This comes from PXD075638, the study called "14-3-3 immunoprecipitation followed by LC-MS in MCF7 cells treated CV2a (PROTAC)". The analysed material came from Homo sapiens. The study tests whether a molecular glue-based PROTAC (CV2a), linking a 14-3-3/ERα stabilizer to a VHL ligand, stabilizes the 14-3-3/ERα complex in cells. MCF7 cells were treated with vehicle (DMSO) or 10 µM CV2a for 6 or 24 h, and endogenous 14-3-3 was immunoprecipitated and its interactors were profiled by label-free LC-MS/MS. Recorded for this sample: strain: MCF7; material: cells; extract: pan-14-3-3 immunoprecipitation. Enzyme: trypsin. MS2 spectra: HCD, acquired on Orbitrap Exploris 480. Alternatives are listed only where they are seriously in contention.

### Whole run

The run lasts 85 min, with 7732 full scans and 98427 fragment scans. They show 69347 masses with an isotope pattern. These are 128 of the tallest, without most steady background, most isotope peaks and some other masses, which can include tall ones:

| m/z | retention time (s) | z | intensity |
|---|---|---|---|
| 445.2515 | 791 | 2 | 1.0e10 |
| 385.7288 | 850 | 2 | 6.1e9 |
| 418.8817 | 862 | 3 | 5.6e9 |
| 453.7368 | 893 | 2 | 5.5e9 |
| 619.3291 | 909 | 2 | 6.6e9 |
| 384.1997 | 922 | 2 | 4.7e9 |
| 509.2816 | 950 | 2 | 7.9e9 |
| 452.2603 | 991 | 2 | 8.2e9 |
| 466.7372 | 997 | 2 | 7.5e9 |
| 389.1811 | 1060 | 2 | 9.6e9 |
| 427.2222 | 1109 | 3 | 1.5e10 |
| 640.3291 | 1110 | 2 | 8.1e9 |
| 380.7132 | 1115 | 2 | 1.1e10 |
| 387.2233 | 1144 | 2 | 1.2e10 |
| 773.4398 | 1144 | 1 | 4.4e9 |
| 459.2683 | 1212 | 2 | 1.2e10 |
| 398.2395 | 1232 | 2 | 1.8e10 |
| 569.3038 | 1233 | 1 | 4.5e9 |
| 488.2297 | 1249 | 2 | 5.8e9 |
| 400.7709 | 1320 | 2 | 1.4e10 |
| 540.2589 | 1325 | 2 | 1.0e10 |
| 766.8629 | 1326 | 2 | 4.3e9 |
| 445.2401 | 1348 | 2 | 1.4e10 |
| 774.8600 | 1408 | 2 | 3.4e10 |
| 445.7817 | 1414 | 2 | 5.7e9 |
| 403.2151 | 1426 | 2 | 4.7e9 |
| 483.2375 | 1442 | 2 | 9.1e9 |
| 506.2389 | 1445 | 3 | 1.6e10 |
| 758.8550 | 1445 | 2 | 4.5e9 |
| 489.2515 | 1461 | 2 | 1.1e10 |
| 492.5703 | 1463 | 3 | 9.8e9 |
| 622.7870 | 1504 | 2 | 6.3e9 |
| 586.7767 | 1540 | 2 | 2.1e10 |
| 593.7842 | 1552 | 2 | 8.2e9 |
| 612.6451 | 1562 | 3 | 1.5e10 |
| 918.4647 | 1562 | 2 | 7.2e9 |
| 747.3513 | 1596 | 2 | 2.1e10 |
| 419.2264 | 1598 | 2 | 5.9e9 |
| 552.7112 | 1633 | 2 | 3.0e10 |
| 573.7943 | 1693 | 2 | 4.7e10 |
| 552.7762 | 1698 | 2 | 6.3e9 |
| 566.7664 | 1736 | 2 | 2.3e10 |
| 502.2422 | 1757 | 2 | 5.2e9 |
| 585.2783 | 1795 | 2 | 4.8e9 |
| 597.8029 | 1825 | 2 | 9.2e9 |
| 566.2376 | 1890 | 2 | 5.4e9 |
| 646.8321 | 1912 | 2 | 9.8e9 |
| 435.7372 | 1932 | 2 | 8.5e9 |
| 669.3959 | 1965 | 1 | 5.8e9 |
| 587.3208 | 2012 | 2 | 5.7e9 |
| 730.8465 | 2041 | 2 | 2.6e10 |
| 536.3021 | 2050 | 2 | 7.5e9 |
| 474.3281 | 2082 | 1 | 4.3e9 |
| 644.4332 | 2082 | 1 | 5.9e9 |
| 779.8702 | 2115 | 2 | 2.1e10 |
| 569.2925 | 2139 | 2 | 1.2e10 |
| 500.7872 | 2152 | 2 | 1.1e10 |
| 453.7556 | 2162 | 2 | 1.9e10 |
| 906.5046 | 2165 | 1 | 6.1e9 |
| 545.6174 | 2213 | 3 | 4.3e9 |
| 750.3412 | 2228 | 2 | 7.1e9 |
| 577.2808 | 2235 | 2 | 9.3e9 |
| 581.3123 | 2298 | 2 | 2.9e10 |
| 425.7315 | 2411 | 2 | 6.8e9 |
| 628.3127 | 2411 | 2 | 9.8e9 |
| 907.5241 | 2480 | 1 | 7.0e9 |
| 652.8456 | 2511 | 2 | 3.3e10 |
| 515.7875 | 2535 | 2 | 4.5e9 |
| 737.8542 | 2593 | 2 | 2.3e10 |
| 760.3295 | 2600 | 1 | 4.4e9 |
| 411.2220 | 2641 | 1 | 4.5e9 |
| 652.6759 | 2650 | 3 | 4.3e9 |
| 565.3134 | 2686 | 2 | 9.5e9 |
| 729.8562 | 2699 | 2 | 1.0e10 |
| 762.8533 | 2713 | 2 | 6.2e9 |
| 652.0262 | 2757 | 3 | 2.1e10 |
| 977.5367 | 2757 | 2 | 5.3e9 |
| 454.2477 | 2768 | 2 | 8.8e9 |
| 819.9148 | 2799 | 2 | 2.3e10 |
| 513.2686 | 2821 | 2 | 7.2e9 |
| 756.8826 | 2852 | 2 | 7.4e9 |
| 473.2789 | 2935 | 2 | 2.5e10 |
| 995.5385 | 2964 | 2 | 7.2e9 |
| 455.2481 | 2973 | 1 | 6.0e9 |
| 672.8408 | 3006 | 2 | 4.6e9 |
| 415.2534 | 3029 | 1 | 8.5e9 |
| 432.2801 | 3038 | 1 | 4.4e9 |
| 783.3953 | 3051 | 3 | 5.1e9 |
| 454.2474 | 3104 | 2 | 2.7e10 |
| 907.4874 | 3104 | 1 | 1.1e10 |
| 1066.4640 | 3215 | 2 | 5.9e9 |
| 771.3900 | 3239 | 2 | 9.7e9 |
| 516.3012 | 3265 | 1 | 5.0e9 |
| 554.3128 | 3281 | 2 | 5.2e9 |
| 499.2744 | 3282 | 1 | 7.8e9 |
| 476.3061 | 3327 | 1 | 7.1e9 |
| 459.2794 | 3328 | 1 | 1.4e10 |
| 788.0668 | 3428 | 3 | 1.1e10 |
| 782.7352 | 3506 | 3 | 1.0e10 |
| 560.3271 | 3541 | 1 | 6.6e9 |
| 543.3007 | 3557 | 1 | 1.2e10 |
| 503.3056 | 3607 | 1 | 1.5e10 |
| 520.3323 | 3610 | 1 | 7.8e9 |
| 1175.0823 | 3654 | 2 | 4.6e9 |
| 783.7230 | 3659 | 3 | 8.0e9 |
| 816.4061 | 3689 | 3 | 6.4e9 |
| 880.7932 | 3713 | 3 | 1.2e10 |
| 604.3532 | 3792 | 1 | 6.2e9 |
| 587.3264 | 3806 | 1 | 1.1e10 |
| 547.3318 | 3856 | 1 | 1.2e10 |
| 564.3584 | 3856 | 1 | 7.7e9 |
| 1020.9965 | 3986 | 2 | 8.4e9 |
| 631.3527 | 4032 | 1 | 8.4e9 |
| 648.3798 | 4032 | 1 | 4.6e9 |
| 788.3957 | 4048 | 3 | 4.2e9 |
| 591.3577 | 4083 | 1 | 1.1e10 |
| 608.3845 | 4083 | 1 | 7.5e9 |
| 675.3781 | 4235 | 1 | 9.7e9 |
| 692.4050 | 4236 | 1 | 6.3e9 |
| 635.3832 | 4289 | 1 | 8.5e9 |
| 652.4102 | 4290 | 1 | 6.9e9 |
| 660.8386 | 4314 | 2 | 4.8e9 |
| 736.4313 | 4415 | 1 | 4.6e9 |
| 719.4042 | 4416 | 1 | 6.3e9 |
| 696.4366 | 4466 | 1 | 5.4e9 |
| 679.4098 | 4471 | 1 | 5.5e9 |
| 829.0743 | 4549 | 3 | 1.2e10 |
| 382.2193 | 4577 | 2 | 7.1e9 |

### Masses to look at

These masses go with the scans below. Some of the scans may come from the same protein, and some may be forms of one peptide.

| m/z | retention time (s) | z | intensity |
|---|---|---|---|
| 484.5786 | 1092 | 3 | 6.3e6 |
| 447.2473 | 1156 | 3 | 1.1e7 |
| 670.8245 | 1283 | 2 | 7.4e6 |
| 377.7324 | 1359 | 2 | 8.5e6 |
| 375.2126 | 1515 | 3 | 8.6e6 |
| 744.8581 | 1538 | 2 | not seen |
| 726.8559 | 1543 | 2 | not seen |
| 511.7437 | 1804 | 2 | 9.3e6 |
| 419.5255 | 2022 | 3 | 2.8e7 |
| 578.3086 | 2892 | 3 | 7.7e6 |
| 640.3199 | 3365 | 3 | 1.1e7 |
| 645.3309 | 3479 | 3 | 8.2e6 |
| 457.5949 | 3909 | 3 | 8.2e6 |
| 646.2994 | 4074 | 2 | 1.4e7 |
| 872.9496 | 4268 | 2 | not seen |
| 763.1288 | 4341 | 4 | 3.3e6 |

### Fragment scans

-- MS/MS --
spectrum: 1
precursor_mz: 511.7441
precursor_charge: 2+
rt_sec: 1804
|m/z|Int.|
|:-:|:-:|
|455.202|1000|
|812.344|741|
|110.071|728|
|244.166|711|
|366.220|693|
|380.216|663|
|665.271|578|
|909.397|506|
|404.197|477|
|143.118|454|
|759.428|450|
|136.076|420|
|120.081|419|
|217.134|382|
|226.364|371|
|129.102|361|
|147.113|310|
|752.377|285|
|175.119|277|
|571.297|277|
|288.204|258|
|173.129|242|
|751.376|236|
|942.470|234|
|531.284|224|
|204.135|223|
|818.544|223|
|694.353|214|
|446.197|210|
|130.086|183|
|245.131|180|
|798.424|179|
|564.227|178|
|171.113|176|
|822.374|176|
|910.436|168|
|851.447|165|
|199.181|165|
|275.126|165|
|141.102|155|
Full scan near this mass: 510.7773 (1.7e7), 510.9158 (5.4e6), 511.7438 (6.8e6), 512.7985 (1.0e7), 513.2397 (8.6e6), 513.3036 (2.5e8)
Likeliest peptide: IPFTC[Carbamidomethyl]PC[Carbamidomethyl]K [0.99]
Fragment matches:
- imm F, 120.081
- y1-H2O, 129.102
- y1-NH3, 130.086
- y1, 147.113
- y3, 404.197
- y7-H2O²⁺, 446.197
- y7²⁺, 455.202
- y4, 564.227
- y5, 665.271
- y6, 812.344
- y7, 909.397

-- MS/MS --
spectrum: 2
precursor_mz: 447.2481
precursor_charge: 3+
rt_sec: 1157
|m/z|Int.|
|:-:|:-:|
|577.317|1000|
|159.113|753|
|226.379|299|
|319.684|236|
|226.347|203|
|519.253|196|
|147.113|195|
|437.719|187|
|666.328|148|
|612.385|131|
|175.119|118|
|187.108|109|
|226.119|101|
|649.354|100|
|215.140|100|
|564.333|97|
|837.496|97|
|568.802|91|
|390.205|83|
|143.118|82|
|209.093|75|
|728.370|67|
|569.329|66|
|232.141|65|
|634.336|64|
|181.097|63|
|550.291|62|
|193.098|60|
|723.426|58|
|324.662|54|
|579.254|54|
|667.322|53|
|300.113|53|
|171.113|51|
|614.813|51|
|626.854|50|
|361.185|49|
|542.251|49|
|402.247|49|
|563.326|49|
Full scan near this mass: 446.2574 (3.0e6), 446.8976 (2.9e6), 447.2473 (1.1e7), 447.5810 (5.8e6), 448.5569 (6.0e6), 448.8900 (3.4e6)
Likeliest peptide: SVC[Carbamidomethyl]RPQPLQVR [0.99]
Fragment matches:
- a2, 159.113
- y1, 175.119
- b2, 187.108
- internal PQ, 226.119
- y3, 402.247
- internal C[Carbamidomethyl]RPQ, 542.251
- y9-NH3²⁺, 568.802
- y9²⁺, 577.317
- y5, 612.385
- y10²⁺, 626.854
- y7, 837.496

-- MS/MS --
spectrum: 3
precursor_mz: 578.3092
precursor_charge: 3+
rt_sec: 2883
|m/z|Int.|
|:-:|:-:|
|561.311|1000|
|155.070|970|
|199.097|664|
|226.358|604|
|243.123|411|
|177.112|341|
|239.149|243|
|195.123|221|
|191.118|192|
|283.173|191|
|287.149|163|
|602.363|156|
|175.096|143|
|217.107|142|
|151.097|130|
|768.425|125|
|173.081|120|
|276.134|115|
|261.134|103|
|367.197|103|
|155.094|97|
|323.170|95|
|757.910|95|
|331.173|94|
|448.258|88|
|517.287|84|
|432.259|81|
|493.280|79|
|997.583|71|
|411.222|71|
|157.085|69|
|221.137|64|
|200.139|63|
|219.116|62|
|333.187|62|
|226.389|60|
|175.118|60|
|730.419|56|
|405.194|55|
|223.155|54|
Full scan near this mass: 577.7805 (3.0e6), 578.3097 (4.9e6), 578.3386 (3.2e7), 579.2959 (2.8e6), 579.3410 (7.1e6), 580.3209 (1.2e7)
Likeliest peptide: AFGPPHEGPLQGLVASR [0.90]
Fragment matches:
- y1, 175.118
- a2, 191.118
- b2, 219.116
- b3, 276.134
- y3, 333.187
- y4, 432.259
- y6, 602.363
- y7, 730.419
- y15²⁺, 757.910
- y10, 997.583

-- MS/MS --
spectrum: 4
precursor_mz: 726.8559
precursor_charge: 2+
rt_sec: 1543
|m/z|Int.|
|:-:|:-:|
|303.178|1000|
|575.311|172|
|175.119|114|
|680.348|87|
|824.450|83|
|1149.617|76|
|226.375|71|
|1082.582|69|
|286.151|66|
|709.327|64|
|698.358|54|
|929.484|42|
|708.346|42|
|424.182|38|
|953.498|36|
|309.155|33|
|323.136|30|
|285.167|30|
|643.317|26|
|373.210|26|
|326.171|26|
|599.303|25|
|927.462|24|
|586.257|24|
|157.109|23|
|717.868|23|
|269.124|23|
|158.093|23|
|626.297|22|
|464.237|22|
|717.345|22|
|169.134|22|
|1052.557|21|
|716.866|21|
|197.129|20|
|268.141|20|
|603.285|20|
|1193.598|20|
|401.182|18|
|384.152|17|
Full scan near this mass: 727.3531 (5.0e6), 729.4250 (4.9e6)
Likeliest peptide: N[Deamidated]GMPVEPKPEPEK [0.95]
Fragment matches:
- y3, 373.210
- y10²⁺, 575.311
- y5, 599.303
- y7, 824.450
- y8, 953.498
- y9, 1052.557
- y10, 1149.617

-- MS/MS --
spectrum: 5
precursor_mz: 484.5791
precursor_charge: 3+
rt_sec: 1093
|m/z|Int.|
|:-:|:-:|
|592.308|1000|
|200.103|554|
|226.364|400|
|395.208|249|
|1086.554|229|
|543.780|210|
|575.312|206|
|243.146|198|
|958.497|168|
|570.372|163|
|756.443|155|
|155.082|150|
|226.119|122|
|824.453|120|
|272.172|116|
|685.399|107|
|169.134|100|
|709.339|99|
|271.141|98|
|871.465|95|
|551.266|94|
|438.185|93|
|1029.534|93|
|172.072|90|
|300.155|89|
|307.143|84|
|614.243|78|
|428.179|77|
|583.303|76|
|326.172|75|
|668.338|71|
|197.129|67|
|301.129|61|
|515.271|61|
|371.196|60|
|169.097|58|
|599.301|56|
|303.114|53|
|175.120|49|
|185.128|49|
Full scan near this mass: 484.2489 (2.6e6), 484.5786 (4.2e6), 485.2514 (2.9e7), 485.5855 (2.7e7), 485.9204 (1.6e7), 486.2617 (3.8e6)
Relative to scan 4, the neutral mass is about 0.98 Da lighter. Recurring here: that scan's y5, y7 and y10²⁺.
Likeliest peptide: NGMPVEPKPEPEK [0.90]
Fragment matches:
- b2, 172.072
- y5²⁺, 300.155
- b3, 303.114
- y10²⁺, 575.312
- y5, 599.301
- y7, 824.453
Probable co-eluting peptide: AAGAPGASDADGLKPR (3+), giving y1 175.120, b3 200.103, b4 271.141, y2 272.172, y5 570.372, y6 685.399, y8 871.465, y9 958.497, y10 1029.534, y11 1086.554

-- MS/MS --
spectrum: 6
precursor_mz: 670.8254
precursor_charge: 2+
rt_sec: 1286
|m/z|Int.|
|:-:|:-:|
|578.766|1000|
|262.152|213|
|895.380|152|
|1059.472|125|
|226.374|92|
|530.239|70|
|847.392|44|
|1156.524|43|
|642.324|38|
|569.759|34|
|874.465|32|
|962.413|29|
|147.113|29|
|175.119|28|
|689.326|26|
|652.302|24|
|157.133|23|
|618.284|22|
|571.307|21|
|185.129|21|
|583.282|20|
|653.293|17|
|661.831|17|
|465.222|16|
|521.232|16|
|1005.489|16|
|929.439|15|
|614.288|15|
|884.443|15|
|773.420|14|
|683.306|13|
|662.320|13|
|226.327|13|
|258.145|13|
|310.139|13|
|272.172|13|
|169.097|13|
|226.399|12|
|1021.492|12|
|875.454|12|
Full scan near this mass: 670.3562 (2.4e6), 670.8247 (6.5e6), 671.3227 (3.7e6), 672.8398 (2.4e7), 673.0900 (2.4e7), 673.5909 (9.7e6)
Likeliest peptide: IAPPDGTAGSPDSR [0.99]
Fragment matches:
- a2, 157.133
- internal AP, 169.097
- y1, 175.119
- b2, 185.129
- y2, 262.152
- internal PPD, 310.139
- y11-H2O²⁺, 521.232
- y11²⁺, 530.239
- y12-H2O²⁺, 569.759
- y12²⁺, 578.766
- y13²⁺, 614.288
- y6, 618.284
- y7, 689.326
- y9, 847.392
- y10, 962.413
- y11, 1059.472
- y12, 1156.524

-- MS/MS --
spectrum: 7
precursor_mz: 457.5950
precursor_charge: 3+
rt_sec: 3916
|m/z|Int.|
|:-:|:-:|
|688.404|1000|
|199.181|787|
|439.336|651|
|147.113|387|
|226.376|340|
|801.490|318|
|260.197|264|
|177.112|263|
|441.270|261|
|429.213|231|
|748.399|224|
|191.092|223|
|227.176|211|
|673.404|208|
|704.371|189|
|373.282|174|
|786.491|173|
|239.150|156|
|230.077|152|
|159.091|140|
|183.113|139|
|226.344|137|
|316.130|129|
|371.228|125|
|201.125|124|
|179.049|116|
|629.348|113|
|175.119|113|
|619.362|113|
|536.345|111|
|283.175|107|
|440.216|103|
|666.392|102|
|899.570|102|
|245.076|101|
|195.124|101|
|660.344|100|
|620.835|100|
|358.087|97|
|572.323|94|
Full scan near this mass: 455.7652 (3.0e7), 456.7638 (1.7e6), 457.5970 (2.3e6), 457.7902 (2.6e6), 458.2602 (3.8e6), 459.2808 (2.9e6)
Likeliest peptide: LNDELLHYILK [0.99]
Fragment matches:
- y1, 147.113
- y2, 260.197
- y3, 373.282
- y4, 536.345
- y9²⁺, 572.323
- y10-NH3²⁺, 620.835
- y10²⁺, 629.348
- y5, 673.404
- y6, 786.491
- y7, 899.570

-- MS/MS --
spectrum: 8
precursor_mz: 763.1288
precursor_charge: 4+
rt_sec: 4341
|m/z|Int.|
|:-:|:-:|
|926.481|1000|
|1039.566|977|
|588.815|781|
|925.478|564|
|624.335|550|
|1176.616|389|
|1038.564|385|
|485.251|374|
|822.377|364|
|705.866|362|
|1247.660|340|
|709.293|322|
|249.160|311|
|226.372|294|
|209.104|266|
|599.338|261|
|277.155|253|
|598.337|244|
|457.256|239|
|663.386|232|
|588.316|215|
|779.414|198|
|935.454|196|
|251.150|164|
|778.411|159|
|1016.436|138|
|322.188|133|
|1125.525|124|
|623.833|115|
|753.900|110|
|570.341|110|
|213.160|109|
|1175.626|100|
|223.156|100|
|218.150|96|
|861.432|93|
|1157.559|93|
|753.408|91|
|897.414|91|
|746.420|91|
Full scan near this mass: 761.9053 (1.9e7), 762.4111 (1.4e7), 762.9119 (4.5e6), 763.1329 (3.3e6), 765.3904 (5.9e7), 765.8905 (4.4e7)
Likeliest peptide: VLYDAEISQIHQSVTDTNVILSMDNSR isolated at M+1 [0.50] or VLYDAEISQIHQSVTDTN[Deamidated]VILSMDNSR [0.05]
Fragment matches (first sequence):
- b2, 213.160
- y6, 709.293
- y7, 822.377
- y8, 935.454

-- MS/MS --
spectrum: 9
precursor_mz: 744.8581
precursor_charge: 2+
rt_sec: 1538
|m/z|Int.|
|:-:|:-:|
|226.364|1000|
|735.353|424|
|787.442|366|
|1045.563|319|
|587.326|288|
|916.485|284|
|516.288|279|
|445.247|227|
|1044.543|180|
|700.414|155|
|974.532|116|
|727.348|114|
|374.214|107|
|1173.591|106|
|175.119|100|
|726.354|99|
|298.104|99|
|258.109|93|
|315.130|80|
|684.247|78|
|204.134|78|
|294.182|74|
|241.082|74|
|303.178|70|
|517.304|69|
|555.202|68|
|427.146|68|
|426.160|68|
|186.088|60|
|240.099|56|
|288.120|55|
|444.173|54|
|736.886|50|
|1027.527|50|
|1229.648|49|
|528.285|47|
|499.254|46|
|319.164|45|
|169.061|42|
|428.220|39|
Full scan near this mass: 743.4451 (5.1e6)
Likeliest peptide: QGEEQESLAAAAQR isolated at M+1 [0.99]
Fragment matches:
- b2-NH3, 169.061
- y1, 175.119
- b2, 186.088
- internal EQ-H2O, 240.099
- internal EQ, 258.109
- b3-NH3, 298.104
- y2, 303.178
- b3, 315.130
- y3, 374.214
- b4-H2O, 426.160
- b4-NH3, 427.146
- b4, 444.173
- y4, 445.247
- y5, 516.288
- b5-NH3, 555.202
- y6, 587.326
- b6-NH3, 684.247
- y7, 700.414
- parent-H2O²⁺, 735.353
- y8, 787.442
- y9, 916.485
- y10, 1044.543
- y11, 1173.591

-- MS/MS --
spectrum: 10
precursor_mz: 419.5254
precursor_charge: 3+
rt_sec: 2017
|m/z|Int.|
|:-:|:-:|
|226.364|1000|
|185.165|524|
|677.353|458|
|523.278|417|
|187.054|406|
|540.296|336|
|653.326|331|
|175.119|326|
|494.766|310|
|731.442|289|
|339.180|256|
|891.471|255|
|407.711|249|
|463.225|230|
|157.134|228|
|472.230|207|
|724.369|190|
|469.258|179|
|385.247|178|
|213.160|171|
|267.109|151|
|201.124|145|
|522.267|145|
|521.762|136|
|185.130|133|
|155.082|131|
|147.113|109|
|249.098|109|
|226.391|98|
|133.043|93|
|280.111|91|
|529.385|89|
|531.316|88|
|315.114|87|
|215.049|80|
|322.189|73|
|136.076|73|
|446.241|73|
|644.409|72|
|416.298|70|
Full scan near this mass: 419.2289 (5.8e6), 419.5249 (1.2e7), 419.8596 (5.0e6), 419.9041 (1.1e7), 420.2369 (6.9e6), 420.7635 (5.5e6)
Likeliest peptide: C[Pyro-carbamidomethyl]AVEHHAFFR [0.75]
Fragment matches:
- y1, 175.119
- a2, 187.054
- b2, 215.049
- y2, 322.189
- y5²⁺, 339.180
- y6²⁺, 407.711
- y7-H2O²⁺, 463.225
- y3, 469.258
- y7²⁺, 472.230
- y8²⁺, 521.762
- y8²⁺ M+1, 522.267
- y4, 540.296
- y5, 677.353

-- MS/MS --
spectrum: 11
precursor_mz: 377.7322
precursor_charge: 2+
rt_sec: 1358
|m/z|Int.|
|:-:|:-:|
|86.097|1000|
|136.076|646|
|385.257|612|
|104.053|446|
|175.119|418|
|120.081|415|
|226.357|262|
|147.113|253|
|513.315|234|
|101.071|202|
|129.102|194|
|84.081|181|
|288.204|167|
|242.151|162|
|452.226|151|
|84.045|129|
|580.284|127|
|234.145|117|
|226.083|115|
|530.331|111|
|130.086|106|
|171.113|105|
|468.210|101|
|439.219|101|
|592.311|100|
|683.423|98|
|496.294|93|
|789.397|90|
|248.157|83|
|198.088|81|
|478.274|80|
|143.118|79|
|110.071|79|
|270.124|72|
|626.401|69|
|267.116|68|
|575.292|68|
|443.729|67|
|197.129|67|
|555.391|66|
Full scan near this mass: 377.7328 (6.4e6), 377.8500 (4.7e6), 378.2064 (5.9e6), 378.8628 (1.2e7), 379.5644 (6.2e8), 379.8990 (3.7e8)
Likeliest peptide: AGLQPLR [0.99]
Fragment matches:
- imm Q-NH3, 84.045
- imm L/I, 86.097
- a2, 101.071
- internal GL-CO, 143.118
- internal GL, 171.113
- y1, 175.119
- b3, 242.151
- y2, 288.204
- y3, 385.257
- y4-NH3, 496.294
- y4, 513.315
- y5, 626.401
- y6, 683.423

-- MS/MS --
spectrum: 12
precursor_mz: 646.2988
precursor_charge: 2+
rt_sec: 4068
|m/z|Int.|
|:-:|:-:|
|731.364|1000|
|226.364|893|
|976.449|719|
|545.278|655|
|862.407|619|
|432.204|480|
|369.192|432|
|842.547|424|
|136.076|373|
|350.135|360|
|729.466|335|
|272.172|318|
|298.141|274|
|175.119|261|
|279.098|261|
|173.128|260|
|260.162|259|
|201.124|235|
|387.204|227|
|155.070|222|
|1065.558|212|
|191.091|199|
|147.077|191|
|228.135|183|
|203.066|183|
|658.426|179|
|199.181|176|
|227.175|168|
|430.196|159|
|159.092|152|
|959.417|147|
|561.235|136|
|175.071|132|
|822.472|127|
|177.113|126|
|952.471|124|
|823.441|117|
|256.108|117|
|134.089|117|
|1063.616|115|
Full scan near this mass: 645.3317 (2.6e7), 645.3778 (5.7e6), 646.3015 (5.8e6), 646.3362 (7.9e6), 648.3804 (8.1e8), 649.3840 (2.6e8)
Likeliest peptide: DSLNMWLC[Carbamidomethyl]PR [0.99]
Fragment matches:
- imm W, 159.092
- internal SL-CO, 173.128
- a2, 175.071
- y1, 175.119
- internal SL, 201.124
- b2, 203.066
- internal LN, 228.135
- y2, 272.172
- b3-H2O, 298.141
- b4, 430.196
- y3, 432.204
- b5, 561.235
- y5, 731.364
- y6, 862.407
- y7-NH3, 959.417
- y7, 976.449

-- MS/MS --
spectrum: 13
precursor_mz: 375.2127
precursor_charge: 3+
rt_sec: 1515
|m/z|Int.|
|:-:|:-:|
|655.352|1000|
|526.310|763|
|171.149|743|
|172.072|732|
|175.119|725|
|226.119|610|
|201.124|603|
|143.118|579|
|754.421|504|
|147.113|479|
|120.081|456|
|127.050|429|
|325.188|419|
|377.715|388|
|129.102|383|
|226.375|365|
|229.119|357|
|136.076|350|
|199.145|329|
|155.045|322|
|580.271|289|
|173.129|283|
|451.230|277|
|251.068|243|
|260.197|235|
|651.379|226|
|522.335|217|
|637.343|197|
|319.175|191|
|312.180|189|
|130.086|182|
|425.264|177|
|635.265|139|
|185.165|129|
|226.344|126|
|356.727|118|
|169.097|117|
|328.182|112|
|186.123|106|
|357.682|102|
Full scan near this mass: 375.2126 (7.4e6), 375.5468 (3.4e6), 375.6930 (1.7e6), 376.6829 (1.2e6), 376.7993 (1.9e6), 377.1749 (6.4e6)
Likeliest peptide: GNVVVETLHR [0.99]
Fragment matches:
- b2-NH3, 155.045
- b2, 172.072
- y1, 175.119
- y2, 312.180
- y5-H2O²⁺, 319.175
- y5²⁺, 328.182
- y6²⁺, 377.715
- y3, 425.264
- y4, 526.310
- y5-H2O, 637.343
- y5, 655.352
- y6, 754.421

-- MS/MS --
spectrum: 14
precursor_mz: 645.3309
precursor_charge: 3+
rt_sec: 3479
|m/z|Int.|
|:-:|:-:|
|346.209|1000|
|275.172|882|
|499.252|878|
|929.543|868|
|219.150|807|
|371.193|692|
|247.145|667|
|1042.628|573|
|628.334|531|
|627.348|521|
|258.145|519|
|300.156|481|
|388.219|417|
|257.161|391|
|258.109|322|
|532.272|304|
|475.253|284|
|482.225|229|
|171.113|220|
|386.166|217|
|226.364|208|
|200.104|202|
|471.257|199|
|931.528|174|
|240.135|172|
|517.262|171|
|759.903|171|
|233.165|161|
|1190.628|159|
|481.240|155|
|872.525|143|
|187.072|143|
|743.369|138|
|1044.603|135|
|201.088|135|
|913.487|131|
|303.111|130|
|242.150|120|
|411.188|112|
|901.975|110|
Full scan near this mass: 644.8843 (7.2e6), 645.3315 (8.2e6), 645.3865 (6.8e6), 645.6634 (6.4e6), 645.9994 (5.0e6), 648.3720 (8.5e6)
Likeliest peptide: MGNLSQLSSGEDKWLLR [0.90]
Fragment matches:
- b3, 303.111
- y7-H2O²⁺, 471.257
- y13²⁺, 759.903
- y16²⁺, 901.975
- y10, 1190.628

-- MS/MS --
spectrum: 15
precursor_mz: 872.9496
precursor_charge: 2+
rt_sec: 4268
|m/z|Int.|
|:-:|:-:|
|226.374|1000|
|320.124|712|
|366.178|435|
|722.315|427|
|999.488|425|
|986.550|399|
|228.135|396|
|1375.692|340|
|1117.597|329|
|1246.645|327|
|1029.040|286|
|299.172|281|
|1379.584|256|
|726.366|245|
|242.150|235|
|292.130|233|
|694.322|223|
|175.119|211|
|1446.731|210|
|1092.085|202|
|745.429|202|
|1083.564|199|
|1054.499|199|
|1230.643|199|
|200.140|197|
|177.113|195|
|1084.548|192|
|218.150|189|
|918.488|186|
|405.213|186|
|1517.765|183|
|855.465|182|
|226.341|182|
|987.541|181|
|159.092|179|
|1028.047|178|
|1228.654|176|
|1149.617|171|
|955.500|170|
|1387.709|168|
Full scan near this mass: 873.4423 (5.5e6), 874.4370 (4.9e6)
Likeliest peptide: LNAAEEMLQQELLSR [0.99]
Fragment matches:
- y1, 175.119
- a2, 200.140
- b2, 228.135
- b3, 299.172
- y6, 745.429
- y7-H2O, 855.465
- y9, 1117.597
- y10, 1246.645
- y11, 1375.692
- y12, 1446.731
- y13, 1517.765

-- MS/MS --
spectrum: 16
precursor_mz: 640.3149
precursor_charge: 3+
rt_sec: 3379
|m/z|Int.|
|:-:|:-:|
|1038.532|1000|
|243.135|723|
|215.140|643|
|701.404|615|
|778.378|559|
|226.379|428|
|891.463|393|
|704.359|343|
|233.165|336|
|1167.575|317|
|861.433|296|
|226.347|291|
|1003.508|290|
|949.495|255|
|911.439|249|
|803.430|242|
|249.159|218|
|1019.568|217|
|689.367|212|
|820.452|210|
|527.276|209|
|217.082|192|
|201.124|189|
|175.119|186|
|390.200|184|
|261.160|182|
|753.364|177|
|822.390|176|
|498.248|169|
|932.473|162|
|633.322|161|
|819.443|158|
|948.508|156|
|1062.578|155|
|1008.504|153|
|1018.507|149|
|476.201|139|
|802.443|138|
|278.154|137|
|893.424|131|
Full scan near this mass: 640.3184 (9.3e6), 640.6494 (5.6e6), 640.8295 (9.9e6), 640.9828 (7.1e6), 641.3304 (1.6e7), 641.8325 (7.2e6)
Likeliest peptide: VHFNPTGSAFC[Carbamidomethyl]PVNLMK [0.90]
Fragment matches:
- y2, 278.154
- b4, 498.248
- y6, 701.404
- b7, 753.364
- b8-H2O, 822.390
- y7, 861.433
- b9-H2O, 893.424
- b9, 911.439
- y8, 1008.504

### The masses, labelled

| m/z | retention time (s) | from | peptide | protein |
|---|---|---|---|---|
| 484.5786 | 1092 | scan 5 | NGMPVEPKPEPEK | NCOA4 |
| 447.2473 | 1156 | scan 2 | SVC[Carbamidomethyl]RPQPLQVR | FAM117A |
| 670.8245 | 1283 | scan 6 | IAPPDGTAGSPDSR | HECTD4 |
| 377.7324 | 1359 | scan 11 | AGLQPLR | FAM117A |
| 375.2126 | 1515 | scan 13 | GNVVVETLHR | PLEKHG6 |
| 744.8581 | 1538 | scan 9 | QGEEQESLAAAAQR isolated at M+1 | PLEKHG6 |
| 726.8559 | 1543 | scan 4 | N[Deamidated]GMPVEPKPEPEK | NCOA4 |
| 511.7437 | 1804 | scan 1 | IPFTC[Carbamidomethyl]PC[Carbamidomethyl]K | HECTD4 |
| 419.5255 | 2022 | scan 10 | C[Pyro-carbamidomethyl]AVEHHAFFR (uncertain) | EPB41L5 (or a close relative), if the peptide is right |
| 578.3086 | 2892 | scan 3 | AFGPPHEGPLQGLVASR | PLEKHG6 |
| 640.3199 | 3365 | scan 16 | VHFNPTGSAFC[Carbamidomethyl]PVNLMK | FAM117A |
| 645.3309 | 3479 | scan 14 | MGNLSQLSSGEDKWLLR | NCOA4 |
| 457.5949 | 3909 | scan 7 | LNDELLHYILK | HECTD4 |
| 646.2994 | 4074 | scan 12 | DSLNMWLC[Carbamidomethyl]PR | NCOA4 |
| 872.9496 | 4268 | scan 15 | LNAAEEMLQQELLSR | PPFIBP2 |
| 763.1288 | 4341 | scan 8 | VLYDAEISQIHQSVTDTNVILSMDNSR isolated at M+1 (uncertain) | KRT2 (or a close relative), a contaminant, if the peptide is right |

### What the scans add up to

- Scans 1, 6 and 7: 3 peptides of Probable E3 ubiquitin-protein ligase HECTD4 (HECTD4, Q9Y4D8). These scans cover residues 402-412, 3921-3928 and 3944-3957 of its 3996 residues.
- Scans 2, 11 and 16: 3 peptides of Protein FAM117A (FAM117A, Q9C073). These scans cover residues 39-45, 77-87 and 372-388 of its 453 residues.
- Scans 3, 9 and 13: 3 peptides of Pleckstrin homology domain-containing family G member 6 (PLEKHG6, Q3KR16). These scans cover residues 3-19, 356-369 and 678-687 of its 790 residues.
- Scans 4, 5, 12 and 14: 3 peptides of Nuclear receptor coactivator 4 (NCOA4, Q13772). These scans cover residues 440-452, 455-464 and 546-562 of its 614 residues.